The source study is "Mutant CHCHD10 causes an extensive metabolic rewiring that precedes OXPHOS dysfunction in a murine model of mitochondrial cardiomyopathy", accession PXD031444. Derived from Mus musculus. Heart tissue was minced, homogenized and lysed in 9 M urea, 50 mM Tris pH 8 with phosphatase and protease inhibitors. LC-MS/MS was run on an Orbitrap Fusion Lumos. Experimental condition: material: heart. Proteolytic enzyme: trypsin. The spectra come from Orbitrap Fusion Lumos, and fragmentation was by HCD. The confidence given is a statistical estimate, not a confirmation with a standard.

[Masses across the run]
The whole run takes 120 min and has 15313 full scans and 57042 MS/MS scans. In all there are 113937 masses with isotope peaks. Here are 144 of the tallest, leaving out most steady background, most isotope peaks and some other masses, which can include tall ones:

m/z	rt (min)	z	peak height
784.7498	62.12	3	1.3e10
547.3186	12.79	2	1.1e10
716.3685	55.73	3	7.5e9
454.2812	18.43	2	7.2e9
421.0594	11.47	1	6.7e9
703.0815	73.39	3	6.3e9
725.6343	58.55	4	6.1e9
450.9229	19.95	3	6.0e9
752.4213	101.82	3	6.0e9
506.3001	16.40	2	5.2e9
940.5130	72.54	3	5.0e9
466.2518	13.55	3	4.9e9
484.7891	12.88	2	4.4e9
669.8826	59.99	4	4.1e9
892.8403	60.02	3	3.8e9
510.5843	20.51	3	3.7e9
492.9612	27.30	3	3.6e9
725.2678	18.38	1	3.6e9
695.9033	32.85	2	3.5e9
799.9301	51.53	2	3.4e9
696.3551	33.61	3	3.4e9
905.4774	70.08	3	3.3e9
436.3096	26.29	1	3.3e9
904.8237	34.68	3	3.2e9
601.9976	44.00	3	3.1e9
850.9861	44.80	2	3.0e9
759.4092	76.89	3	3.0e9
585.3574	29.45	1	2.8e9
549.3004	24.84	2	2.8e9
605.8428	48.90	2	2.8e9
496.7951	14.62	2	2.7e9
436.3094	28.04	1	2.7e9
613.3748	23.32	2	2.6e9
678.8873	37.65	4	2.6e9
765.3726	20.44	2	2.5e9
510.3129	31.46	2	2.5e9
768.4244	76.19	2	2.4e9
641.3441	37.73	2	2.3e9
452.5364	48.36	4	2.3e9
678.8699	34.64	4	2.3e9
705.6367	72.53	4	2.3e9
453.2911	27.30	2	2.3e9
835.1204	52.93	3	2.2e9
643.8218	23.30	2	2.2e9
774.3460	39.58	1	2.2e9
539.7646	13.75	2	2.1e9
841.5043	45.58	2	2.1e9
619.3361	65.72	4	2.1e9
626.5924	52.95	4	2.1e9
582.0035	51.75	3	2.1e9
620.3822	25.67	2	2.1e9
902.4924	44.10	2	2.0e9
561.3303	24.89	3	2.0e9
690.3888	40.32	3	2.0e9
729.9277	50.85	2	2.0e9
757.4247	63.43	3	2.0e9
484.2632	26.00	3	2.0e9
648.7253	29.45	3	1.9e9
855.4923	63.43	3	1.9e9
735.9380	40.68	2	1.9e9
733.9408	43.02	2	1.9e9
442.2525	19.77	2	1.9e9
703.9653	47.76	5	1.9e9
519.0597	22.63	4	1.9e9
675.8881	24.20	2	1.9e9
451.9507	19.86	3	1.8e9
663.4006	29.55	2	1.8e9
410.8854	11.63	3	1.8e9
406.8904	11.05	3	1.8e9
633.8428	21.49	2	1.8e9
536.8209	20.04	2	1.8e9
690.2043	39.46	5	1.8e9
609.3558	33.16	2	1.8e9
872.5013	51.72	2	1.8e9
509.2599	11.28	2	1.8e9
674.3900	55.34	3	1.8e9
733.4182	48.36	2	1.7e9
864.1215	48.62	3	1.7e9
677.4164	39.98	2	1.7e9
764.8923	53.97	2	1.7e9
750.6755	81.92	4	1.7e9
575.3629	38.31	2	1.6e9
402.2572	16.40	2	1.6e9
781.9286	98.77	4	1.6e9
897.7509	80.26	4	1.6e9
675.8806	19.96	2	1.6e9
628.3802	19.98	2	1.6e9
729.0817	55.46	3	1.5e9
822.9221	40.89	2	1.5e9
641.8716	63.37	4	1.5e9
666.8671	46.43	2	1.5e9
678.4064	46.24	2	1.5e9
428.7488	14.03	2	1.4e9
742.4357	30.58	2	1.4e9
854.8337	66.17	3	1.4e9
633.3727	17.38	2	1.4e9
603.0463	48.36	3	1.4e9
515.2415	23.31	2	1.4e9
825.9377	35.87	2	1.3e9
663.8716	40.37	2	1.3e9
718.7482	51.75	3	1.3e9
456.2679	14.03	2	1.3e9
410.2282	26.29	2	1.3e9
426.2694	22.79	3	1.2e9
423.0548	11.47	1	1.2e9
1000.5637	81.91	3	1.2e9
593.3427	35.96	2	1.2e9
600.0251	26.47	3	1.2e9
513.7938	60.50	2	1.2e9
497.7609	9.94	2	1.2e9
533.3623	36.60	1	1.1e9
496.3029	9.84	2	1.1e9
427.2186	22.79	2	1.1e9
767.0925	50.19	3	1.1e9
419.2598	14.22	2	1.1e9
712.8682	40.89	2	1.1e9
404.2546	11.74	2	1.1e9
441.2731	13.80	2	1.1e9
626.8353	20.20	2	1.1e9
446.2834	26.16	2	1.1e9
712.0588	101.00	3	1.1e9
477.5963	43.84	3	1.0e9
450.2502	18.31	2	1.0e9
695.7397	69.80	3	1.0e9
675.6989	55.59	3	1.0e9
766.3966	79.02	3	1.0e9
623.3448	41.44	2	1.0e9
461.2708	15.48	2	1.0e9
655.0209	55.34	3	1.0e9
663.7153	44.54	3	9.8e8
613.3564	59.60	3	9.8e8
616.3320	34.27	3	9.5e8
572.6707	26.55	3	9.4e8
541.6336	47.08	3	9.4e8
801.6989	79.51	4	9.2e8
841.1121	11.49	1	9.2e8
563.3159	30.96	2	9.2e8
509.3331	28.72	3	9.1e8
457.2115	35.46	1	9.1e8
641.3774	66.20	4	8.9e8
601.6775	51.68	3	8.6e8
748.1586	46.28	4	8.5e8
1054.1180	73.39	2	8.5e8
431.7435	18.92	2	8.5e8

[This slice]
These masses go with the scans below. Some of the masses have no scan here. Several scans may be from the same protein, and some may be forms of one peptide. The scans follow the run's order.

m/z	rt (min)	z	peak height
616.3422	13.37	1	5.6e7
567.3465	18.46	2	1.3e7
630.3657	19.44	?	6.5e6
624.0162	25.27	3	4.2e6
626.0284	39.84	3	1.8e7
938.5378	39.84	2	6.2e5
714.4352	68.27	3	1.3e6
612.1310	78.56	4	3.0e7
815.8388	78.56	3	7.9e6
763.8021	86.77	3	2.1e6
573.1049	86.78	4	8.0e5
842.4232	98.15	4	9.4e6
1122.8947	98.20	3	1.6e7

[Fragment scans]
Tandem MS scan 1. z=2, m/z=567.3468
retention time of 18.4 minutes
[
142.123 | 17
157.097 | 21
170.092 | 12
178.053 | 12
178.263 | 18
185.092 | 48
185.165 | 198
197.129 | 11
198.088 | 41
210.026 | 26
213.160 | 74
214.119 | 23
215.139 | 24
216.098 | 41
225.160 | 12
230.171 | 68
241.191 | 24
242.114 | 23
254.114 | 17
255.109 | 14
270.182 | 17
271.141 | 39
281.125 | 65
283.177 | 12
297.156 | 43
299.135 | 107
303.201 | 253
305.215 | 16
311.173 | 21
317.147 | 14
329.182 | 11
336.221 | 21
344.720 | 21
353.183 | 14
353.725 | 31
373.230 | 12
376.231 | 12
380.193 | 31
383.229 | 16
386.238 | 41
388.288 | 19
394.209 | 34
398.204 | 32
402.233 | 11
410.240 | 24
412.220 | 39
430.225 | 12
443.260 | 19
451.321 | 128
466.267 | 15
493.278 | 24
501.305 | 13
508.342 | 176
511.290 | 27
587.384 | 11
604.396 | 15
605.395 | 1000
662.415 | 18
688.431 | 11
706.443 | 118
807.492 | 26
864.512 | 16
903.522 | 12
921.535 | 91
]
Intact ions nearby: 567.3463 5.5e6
Best candidate: LVGGTTPGK[+304.2071] (prob. 99%)
Ions assigned:
* 157.097 = int(VG)
* 185.165 = a2
* 198.088 = int(GGT-H2O)
* 213.160 = b2
* 214.119 = int(VGG)
* 216.098 = int(GGT)
* 270.182 = b3
* 305.215 = tag ion
* 317.147 = int(GGTT)
* 344.720 = y4-H2O++
* 353.725 = y4++
* 410.240 = b5-H2O
* 451.321 = y1
* 508.342 = y2
* 511.290 = b6-H2O
* 587.384 = y3-H2O
* 605.395 = y3
* 688.431 = y4-H2O
* 706.443 = y4
* 807.492 = y5
* 864.512 = y6
* 903.522 = y7-H2O
* 921.535 = y7

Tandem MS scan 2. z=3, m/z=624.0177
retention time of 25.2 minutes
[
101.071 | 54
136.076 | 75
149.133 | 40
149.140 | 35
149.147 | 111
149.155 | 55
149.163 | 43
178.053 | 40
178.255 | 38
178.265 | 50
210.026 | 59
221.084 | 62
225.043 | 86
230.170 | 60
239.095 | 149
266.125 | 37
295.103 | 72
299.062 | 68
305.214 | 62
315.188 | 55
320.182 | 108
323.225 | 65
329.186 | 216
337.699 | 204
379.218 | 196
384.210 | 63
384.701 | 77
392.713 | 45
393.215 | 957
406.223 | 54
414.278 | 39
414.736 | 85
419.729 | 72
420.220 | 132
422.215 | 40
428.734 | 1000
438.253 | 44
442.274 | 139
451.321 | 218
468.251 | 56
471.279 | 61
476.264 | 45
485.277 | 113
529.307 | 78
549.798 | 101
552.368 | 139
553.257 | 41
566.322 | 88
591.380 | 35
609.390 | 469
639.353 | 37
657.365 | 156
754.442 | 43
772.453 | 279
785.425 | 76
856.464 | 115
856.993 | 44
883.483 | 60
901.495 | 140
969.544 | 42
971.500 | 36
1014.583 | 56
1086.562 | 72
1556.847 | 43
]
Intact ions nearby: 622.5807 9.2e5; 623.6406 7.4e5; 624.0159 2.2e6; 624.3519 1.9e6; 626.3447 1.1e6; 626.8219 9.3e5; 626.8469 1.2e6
Best candidate: [+304.2071]-HSQQALEYGTK[+304.2071] (prob. 99%)
Ions assigned:
* 101.071 = imm. Q
* 136.076 = imm. Y
* 305.214 = tag ion
* 320.182 = b3-H2O++
* 329.186 = b3++
* 384.210 = b4-H2O++
* 384.701 = b4-NH3++
* 393.215 = b4++
* 414.278 = a1
* 419.729 = b5-H2O++
* 420.220 = b5-NH3++
* 428.734 = b5++
* 442.274 = b1
* 451.321 = y1
* 485.277 = b6++
* 529.307 = b2
* 549.798 = b7++
* 552.368 = y2
* 591.380 = y3-H2O
* 609.390 = y3
* 639.353 = b3-H2O
* 657.365 = b3
* 754.442 = y4-H2O
* 772.453 = y4
* 785.425 = b4
* 856.464 = b5
* 883.483 = y5-H2O
* 901.495 = y5
* 969.544 = b6
* 1014.583 = y6

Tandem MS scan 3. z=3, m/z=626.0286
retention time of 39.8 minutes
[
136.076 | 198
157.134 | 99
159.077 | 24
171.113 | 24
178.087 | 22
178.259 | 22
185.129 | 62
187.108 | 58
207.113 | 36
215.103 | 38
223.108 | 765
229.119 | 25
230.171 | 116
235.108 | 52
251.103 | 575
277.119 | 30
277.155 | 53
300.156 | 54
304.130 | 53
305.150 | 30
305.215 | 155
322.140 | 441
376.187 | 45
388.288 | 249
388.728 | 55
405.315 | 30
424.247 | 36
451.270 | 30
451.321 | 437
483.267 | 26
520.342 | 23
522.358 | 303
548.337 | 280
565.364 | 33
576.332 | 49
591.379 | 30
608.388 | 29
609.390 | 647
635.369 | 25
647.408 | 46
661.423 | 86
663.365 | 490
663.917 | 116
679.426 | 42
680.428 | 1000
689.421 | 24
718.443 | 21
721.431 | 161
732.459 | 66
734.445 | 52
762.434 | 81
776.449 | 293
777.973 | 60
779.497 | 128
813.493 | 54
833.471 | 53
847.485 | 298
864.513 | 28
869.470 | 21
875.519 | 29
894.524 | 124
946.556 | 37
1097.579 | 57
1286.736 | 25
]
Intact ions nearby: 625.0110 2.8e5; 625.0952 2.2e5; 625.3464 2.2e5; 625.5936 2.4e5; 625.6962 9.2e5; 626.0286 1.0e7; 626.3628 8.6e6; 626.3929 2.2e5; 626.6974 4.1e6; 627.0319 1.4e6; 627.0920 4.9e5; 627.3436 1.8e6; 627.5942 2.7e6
Best candidate: SYALDK[+304.2071]DVASAK[+304.2071] (prob. 99%)
Ions assigned:
* 136.076 = imm. Y
* 157.134 = int(AL-CO)
* 159.077 = int(AS)
* 171.113 = int(VA)
* 185.129 = int(AL)
* 187.108 = int(DV-CO)
* 207.113 = int(YA-CO)
* 215.103 = int(DV)
* 223.108 = a2
* 229.119 = int(LD)
* 235.108 = int(YA)
* 251.103 = b2
* 300.156 = int(ALD)
* 304.130 = b3-H2O
* 305.215 = tag ion
* 322.140 = b3
* 451.321 = y1
* 483.267 = b6-NH3++
* 520.342 = int(DK[+304.2071]-CO)
* 522.358 = y2
* 548.337 = int(DK[+304.2071])
* 591.379 = y3-H2O
* 609.390 = y3
* 647.408 = int(K[+304.2071]DV)
* 661.423 = int(LDK[+304.2071])
* 663.365 = int(DK[+304.2071]D)
* 663.917 = y7++
* 680.428 = y4
* 718.443 = int(K[+304.2071]DVA)
* 721.431 = y8++
* 732.459 = int(ALDK[+304.2071])
* 762.434 = int(DK[+304.2071]DV)
* 776.449 = int(LDK[+304.2071]D)
* 777.973 = y9++
* 779.497 = y5
* 813.493 = y10++
* 894.524 = y6
* 1097.579 = b7

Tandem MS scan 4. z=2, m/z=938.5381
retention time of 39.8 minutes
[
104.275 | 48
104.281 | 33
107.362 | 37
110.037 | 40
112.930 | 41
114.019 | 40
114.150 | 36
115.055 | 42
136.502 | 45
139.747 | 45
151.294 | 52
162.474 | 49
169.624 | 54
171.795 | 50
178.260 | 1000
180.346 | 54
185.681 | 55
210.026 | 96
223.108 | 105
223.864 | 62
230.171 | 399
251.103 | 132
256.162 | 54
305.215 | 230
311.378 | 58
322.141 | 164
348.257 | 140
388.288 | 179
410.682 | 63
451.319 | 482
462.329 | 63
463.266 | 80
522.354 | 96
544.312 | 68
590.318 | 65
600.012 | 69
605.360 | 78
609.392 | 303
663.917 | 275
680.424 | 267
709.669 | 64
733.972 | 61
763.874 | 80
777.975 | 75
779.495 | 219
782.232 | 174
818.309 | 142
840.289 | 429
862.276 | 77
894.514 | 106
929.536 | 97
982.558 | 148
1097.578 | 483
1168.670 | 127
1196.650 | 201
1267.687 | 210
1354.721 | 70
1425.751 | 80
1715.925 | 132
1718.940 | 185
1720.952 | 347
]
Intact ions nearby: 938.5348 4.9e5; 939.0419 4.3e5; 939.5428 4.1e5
Same neutral mass as scan 3, in a different charge state and at about the same time. Recurring here: that scan's y1, y2, y3, y4, y5, y6, y7++ and y9++.
Best candidate: SYALDK[+304.2071]DVASAK[+304.2071] (prob. 99%)
Ions assigned:
* 223.108 = a2
* 251.103 = b2
* 305.215 = tag ion
* 322.141 = b3
* 451.319 = y1
* 522.354 = y2
* 590.318 = b8-NH3++
* 609.392 = y3
* 663.917 = y7++
* 680.424 = y4
* 777.975 = y9++
* 779.495 = y5
* 894.514 = y6
* 929.536 = p-H2O++
* 982.558 = b6
* 1097.578 = b7
* 1196.650 = b8
* 1267.687 = b9
* 1354.721 = b10
* 1425.751 = b11

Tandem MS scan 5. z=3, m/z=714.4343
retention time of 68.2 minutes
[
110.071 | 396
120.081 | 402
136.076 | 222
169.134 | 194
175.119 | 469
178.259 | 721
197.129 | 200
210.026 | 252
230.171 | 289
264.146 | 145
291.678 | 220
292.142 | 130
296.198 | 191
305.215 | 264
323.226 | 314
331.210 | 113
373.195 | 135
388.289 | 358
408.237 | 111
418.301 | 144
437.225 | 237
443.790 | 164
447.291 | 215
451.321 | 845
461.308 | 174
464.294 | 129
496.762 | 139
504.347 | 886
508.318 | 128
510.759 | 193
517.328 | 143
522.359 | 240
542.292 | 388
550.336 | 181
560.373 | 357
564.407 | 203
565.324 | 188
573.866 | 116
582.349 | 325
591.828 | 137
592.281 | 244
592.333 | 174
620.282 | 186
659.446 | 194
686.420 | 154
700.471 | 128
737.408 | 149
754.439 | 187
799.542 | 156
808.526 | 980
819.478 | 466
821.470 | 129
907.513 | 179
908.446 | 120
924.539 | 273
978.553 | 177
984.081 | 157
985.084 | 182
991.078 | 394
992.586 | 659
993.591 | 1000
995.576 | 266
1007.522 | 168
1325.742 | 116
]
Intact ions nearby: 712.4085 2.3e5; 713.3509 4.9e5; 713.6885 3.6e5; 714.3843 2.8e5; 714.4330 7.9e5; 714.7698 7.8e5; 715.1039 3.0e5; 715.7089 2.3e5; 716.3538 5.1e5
Best candidate: AK[+304.2071]PVVSFIAGITAPPGRR (prob. 98%)
Ions assigned:
* 120.081 = imm. F
* 175.119 = y1
* 291.678 = y5++
* 296.198 = int(PVV)
* 305.215 = tag ion
* 408.237 = int(PPGR)
* 443.790 = b6++
* 504.347 = b2
* 508.318 = b7-H2O++
* 517.328 = b7++
* 565.324 = y5-NH3
* 573.866 = b8++
* 582.349 = y5
* 700.471 = b4
* 737.408 = y7-NH3
* 754.439 = y7
* 799.542 = b5
* 819.478 = y16++
* 907.513 = y9-NH3
* 924.539 = y9
* 978.553 = y10-NH3
* 984.081 = b17++
* 995.576 = y10
* 1325.742 = y13-NH3

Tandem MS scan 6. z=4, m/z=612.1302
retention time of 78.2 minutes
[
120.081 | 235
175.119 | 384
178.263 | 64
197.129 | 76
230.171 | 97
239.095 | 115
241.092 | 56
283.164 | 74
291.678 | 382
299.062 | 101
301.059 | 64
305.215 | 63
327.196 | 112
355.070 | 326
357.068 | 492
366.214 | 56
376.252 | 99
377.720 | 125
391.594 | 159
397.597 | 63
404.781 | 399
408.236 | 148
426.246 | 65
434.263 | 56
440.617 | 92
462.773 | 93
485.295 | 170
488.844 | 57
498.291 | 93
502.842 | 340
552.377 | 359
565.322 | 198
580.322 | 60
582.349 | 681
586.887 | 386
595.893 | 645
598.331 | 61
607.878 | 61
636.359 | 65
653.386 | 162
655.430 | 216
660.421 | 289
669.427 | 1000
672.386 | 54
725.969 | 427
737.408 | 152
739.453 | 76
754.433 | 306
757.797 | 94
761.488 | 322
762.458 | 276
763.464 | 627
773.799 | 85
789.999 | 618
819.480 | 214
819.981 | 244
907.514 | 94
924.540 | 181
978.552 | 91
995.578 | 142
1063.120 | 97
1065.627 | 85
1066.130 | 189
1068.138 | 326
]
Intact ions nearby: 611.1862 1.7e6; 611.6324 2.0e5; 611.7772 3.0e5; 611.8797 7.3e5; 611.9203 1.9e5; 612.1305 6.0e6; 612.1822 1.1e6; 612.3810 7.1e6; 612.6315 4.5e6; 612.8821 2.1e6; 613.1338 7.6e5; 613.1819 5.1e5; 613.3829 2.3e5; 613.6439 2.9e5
Against scan 5, the neutral mass is about 304.21 Da heavier. Shared peaks include that scan's y1, y5, y5++, y7, y9, y10 and y16++. Moved by the same mass, divided by the ion's charge: that scan's b6++ to 595.893, b7++ to 669.427, b8++ to 725.969.
Best candidate: [+304.2071]-AK[+304.2071]PVVSFIAGITAPPGRR (prob. 99%)
Ions assigned:
* 120.081 = imm. F
* 175.119 = y1
* 197.129 = int(PV)
* 283.164 = y5-NH3++
* 291.678 = y5++
* 305.215 = tag ion
* 327.196 = y6++
* 376.252 = b1
* 377.720 = y7++
* 404.781 = b2++
* 408.236 = int(PPGR)
* 434.263 = y8++
* 462.773 = y9++
* 485.295 = y4
* 498.291 = y10++
* 502.842 = b4++
* 552.377 = b5++
* 565.322 = y5-NH3
* 582.349 = y5
* 586.887 = b6-H2O++
* 595.893 = b6++
* 607.878 = p-NH3++++
* 636.359 = y6-NH3
* 653.386 = y6
* 660.421 = b7-H2O++
* 669.427 = b7++
* 725.969 = b8++
* 737.408 = y7-NH3
* 754.433 = y7
* 757.797 = b17+++
* 761.488 = b9++
* 789.999 = b10++
* 819.480 = y16++
* 819.981 = y16++ iso1
* 907.514 = y9-NH3
* 924.540 = y9
* 978.552 = y10-NH3
* 995.578 = y10

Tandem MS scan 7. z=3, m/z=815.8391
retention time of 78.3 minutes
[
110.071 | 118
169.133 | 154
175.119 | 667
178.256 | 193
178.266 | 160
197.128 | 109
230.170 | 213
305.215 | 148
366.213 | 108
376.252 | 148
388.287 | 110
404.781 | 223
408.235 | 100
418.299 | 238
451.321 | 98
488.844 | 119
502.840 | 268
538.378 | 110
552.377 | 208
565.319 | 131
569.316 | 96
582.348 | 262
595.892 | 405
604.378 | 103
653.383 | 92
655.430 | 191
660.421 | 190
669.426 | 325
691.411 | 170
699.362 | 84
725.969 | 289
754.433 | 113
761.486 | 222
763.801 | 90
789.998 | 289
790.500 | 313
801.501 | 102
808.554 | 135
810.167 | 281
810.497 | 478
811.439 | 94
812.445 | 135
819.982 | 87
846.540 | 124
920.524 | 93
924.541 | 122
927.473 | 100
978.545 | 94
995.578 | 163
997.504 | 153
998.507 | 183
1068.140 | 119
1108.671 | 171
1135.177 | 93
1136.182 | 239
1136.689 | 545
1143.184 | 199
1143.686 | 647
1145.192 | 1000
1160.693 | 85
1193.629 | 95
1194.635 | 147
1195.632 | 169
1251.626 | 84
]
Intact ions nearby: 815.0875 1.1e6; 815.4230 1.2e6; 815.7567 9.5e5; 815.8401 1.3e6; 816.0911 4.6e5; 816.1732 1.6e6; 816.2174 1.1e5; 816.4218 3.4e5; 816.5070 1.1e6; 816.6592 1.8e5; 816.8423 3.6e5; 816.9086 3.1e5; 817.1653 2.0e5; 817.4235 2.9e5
The same neutral mass as scan 6, in a different charge state and at about the same time. Shared peaks include scan 6's b9++, b10++, y1, y5, y6, y7, y9 and y10.
Best candidate: [+304.2071]-AK[+304.2071]PVVSFIAGITAPPGRR (prob. 99%)
Ions assigned:
* 169.133 = int(PV-CO)
* 175.119 = y1
* 197.128 = int(PV)
* 305.215 = tag ion
* 376.252 = b1
* 404.781 = b2++
* 408.235 = int(PPGR)
* 502.840 = b4++
* 552.377 = b5++
* 565.319 = y5-NH3
* 582.348 = y5
* 595.892 = b6++
* 653.383 = y6
* 660.421 = b7-H2O++
* 669.426 = b7++
* 725.969 = b8++
* 754.433 = y7
* 761.486 = b9++
* 789.998 = b10++
* 790.500 = b10++ iso1
* 808.554 = b2
* 810.167 = p-NH3+++
* 810.497 = p-NH3+++ iso1
* 846.540 = b11++
* 924.541 = y9
* 978.545 = y10-NH3
* 995.578 = y10
Another precursor seems to contribute: [+304.2071]-LWSLDSDEPVADIEGHTVR, 3+, precursor 815.09. Ions: y5 569.316, b2 604.378, b3 691.411, y7 811.439, y9 997.504, y11 1193.629

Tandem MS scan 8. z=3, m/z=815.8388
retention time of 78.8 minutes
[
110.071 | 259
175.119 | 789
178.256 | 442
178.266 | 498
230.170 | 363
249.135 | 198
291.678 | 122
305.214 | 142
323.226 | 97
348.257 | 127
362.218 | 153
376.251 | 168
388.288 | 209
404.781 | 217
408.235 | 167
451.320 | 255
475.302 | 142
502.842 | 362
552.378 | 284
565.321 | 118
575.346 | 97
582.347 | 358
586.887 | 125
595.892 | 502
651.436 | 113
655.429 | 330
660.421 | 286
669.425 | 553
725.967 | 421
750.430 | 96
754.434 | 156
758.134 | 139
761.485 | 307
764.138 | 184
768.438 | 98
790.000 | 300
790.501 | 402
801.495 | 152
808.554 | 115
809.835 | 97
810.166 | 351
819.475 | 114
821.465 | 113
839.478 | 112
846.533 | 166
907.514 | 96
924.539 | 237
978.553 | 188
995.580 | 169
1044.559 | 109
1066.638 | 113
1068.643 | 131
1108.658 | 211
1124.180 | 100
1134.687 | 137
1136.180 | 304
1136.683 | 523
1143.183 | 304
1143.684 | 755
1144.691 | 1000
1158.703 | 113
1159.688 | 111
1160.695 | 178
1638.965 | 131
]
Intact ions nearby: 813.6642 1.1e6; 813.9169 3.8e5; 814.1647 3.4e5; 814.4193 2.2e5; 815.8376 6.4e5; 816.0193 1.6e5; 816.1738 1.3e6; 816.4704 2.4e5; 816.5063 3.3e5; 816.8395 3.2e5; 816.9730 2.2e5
The same precursor as scan 7. Shared peaks include scan 7's b9++, b10++, b11++, y1, y5, y7, y9 and y10.
Best candidate: [+304.2071]-AK[+304.2071]PVVSFIAGITAPPGRR (prob. 99%)
Ions assigned:
* 175.119 = y1
* 291.678 = y5++
* 305.214 = tag ion
* 348.257 = a1
* 376.251 = b1
* 404.781 = b2++
* 408.235 = int(PPGR)
* 502.842 = b4++
* 552.378 = b5++
* 565.321 = y5-NH3
* 582.347 = y5
* 586.887 = b6-H2O++
* 595.892 = b6++
* 660.421 = b7-H2O++
* 669.425 = b7++
* 725.967 = b8++
* 754.434 = y7
* 761.485 = b9++
* 790.000 = b10++
* 790.501 = b10++ iso1
* 808.554 = b2
* 809.835 = p-H2O+++
* 810.166 = p-NH3+++
* 819.475 = y16++
* 846.533 = b11++
* 907.514 = y9-NH3
* 924.539 = y9
* 978.553 = y10-NH3
* 995.580 = y10
* 1108.658 = y11

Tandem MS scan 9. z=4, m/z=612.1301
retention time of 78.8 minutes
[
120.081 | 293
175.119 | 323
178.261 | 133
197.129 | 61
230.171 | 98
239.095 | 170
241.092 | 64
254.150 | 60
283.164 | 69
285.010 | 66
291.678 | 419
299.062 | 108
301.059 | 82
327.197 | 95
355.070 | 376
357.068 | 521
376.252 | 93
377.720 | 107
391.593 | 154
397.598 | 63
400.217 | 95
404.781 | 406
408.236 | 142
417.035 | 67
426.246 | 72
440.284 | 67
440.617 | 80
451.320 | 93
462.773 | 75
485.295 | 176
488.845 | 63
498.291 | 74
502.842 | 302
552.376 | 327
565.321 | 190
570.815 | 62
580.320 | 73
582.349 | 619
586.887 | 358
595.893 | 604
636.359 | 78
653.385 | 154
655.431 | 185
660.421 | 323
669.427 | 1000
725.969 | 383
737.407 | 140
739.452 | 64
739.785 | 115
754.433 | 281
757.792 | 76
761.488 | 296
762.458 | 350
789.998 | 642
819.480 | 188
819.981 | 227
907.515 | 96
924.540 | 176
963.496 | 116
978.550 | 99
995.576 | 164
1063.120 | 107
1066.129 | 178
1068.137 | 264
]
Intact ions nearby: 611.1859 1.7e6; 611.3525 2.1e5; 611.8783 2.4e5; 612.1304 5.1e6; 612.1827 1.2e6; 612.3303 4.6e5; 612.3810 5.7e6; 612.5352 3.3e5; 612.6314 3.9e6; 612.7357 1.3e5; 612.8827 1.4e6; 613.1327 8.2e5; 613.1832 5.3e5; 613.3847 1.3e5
Same precursor as scan 6. Shared peaks include scan 6's y6++, y7, y7++, y9, y9++, y10, y10++ and y16++.
Best candidate: [+304.2071]-AK[+304.2071]PVVSFIAGITAPPGRR (prob. 99%)
Ions assigned:
* 120.081 = imm. F
* 175.119 = y1
* 197.129 = int(PV)
* 283.164 = y5-NH3++
* 291.678 = y5++
* 327.197 = y6++
* 376.252 = b1
* 377.720 = y7++
* 404.781 = b2++
* 408.236 = int(PPGR)
* 462.773 = y9++
* 485.295 = y4
* 498.291 = y10++
* 502.842 = b4++
* 552.376 = b5++
* 565.321 = y5-NH3
* 582.349 = y5
* 586.887 = b6-H2O++
* 595.893 = b6++
* 636.359 = y6-NH3
* 653.385 = y6
* 660.421 = b7-H2O++
* 669.427 = b7++
* 725.969 = b8++
* 737.407 = y7-NH3
* 754.433 = y7
* 761.488 = b9++
* 789.998 = b10++
* 819.480 = y16++
* 819.981 = y16++ iso1
* 907.515 = y9-NH3
* 924.540 = y9
* 978.550 = y10-NH3
* 995.576 = y10

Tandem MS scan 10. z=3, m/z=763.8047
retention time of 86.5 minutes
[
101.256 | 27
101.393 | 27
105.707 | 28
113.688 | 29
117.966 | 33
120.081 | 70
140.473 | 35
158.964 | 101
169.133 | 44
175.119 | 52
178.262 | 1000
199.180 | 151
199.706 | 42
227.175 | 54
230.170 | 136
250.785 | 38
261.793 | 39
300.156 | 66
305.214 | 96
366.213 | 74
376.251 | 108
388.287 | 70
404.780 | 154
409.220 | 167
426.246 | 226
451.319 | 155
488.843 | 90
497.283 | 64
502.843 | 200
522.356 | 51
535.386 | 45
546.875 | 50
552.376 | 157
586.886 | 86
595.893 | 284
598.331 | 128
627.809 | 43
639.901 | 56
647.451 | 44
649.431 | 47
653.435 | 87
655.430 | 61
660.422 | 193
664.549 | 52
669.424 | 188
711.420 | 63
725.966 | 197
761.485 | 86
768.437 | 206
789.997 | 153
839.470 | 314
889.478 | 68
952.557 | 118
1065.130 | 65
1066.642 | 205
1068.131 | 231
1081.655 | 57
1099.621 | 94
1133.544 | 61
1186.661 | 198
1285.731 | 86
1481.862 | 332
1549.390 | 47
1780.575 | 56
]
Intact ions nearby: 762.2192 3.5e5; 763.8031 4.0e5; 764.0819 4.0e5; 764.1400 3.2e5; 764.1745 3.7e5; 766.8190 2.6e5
Relative to scan 9, this peptide measures about 156.10 Da lighter. Shared peaks include scan 9's b4++, b5++, b6++, b7++, b8++, b9++, b10++ and y1. Shifted by that mass: scan 9's y5 to 426.246 (y4 here), y6 to 497.283 (y5 here), y7 to 598.331 (y6 here), y9 to 768.437 (y8 here), y10 to 839.470 (y9 here).
Best candidate: [+304.2071]-AK[+304.2071]PVVSFIAGITAPPGR (prob. 99%)
Ions assigned:
* 120.081 = imm. F
* 175.119 = y1
* 305.214 = tag ion
* 376.251 = b1
* 404.780 = b2++
* 409.220 = y4-NH3
* 426.246 = y4
* 497.283 = y5
* 502.843 = b4++
* 552.376 = b5++
* 586.886 = b6-H2O++
* 595.893 = b6++
* 598.331 = y6
* 660.422 = b7-H2O++
* 669.424 = b7++
* 711.420 = y7
* 725.966 = b8++
* 761.485 = b9++
* 768.437 = y8
* 789.997 = b10++
* 839.470 = y9
* 952.557 = y10
* 1099.621 = y11
* 1186.661 = y12
* 1285.731 = y13
* 1481.862 = y15

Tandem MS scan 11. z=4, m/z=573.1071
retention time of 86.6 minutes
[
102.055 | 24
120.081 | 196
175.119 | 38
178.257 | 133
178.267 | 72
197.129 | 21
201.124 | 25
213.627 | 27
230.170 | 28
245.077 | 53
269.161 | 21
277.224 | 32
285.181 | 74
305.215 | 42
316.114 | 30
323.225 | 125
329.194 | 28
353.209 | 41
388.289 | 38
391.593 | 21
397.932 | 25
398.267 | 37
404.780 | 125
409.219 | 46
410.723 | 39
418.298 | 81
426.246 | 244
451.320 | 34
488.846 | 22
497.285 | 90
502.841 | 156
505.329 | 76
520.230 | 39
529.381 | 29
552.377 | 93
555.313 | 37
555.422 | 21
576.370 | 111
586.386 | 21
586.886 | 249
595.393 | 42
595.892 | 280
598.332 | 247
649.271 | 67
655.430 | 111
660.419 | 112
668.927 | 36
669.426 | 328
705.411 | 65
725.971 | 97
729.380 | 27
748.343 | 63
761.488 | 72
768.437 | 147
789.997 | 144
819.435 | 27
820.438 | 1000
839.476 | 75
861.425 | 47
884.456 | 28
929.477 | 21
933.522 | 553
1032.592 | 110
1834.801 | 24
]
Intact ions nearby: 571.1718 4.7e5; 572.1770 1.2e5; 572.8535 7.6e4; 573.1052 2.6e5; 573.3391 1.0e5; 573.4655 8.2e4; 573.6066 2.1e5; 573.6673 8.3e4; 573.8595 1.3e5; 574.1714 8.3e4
Same neutral mass as scan 10, at another charge and at about the same time. The peaks in common include that scan's b9++, b10++, y1, y4, y5, y6, y8 and y9.
Best candidate: [+304.2071]-AK[+304.2071]PVVSFIAGITAPPGR (prob. 99%)
Ions assigned:
* 120.081 = imm. F
* 175.119 = y1
* 197.129 = int(PV)
* 213.627 = y4++
* 305.215 = tag ion
* 329.194 = y3
* 404.780 = b2++
* 409.219 = y4-NH3
* 426.246 = y4
* 497.285 = y5
* 502.841 = b4++
* 552.377 = b5++
* 586.886 = b6-H2O++
* 595.892 = b6++
* 598.332 = y6
* 660.419 = b7-H2O++
* 669.426 = b7++
* 725.971 = b8++
* 761.488 = b9++
* 768.437 = y8
* 789.997 = b10++
* 839.476 = y9

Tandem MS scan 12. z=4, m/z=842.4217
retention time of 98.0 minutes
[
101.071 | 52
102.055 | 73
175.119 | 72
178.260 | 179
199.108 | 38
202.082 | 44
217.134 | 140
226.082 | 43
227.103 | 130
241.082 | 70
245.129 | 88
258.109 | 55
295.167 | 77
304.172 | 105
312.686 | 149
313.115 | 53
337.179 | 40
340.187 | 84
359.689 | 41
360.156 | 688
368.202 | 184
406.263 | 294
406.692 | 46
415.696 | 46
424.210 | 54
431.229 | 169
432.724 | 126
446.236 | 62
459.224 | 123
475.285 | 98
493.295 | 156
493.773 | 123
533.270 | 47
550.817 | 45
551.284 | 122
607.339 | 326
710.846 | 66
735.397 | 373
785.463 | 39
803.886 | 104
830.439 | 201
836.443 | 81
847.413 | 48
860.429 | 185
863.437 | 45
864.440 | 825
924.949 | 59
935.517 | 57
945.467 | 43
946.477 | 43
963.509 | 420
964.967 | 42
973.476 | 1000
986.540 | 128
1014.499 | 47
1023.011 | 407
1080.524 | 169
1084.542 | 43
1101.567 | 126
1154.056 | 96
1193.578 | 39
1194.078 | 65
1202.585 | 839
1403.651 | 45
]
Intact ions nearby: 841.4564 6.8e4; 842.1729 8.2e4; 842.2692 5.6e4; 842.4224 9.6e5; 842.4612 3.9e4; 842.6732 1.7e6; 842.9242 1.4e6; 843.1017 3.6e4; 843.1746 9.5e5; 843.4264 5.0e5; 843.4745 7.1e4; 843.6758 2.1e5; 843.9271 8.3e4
Best candidate: [+304.2071]-TSNQEVPFDVPELWFGDDRPSLSPSSR (prob. 99%)
Ions assigned:
* 101.071 = imm. Q
* 102.055 = imm. E
* 175.119 = y1
* 199.108 = int(PE-CO)
* 202.082 = int(SN)
* 217.134 = int(PF-CO)
* 227.103 = int(PE)
* 245.129 = int(PF)
* 258.109 = int(QE)
* 340.187 = int(PEL)
* 360.156 = int(PFD)
* 406.263 = b1
* 446.236 = y4
* 459.224 = int(VPFD)
* 475.285 = b2-H2O
* 493.295 = b2
* 493.773 = y9++
* 533.270 = y5
* 551.284 = y10++
* 607.339 = b3
* 710.846 = y13++
* 735.397 = b4
* 803.886 = y14++
* 830.439 = y8
* 836.443 = a5
* 847.413 = b5-NH3
* 860.429 = y15++
* 864.440 = b5
* 924.949 = y16++
* 935.517 = a6
* 946.477 = b6-NH3
* 963.509 = b6
* 964.967 = y17-NH3++
* 973.476 = y17++
* 986.540 = y9
* 1014.499 = y18-NH3++
* 1023.011 = y18++
* 1080.524 = y19++
* 1084.542 = y10-NH3
* 1101.567 = y10
* 1154.056 = y20++
* 1193.578 = y21-H2O++
* 1194.078 = y21-NH3++
* 1202.585 = y21++
* 1403.651 = y13-NH3

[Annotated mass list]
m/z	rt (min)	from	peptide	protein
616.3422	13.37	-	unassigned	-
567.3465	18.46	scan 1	LVGGTTPGK[+304.2071]	Suclg1
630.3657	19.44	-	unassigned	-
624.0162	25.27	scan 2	[+304.2071]-HSQQALEYGTK[+304.2071]	Suclg1
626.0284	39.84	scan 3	SYALDK[+304.2071]DVASAK[+304.2071]	Lrpprc
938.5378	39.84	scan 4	SYALDK[+304.2071]DVASAK[+304.2071]	Lrpprc
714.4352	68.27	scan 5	AK[+304.2071]PVVSFIAGITAPPGRR	Suclg1
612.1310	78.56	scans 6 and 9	[+304.2071]-AK[+304.2071]PVVSFIAGITAPPGRR	Suclg1
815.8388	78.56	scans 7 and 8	[+304.2071]-AK[+304.2071]PVVSFIAGITAPPGRR	Suclg1
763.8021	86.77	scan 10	[+304.2071]-AK[+304.2071]PVVSFIAGITAPPGR	Suclg1
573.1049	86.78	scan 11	[+304.2071]-AK[+304.2071]PVVSFIAGITAPPGR	Suclg1
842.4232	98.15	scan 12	[+304.2071]-TSNQEVPFDVPELWFGDDRPSLSPSSR	Lrpprc
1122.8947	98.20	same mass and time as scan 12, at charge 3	[+304.2071]-TSNQEVPFDVPELWFGDDRPSLSPSSR	Lrpprc

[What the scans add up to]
- Scans 1, 2, 5, 6, 7, 8, 9, 10 and 11: 4 peptides of Succinate--CoA ligase [ADP/GDP-forming] subunit alpha, mitochondrial (Suclg1, Q9WUM5). These scans cover residues 71-90 and 279-296 of its 346 residues.
- Scans 3, 4 and 12: 2 peptides of Leucine-rich PPR motif-containing protein, mitochondrial (Lrpprc, Q6PB66). These scans cover residues 1001-1027 and 1325-1336 of its 1392 residues.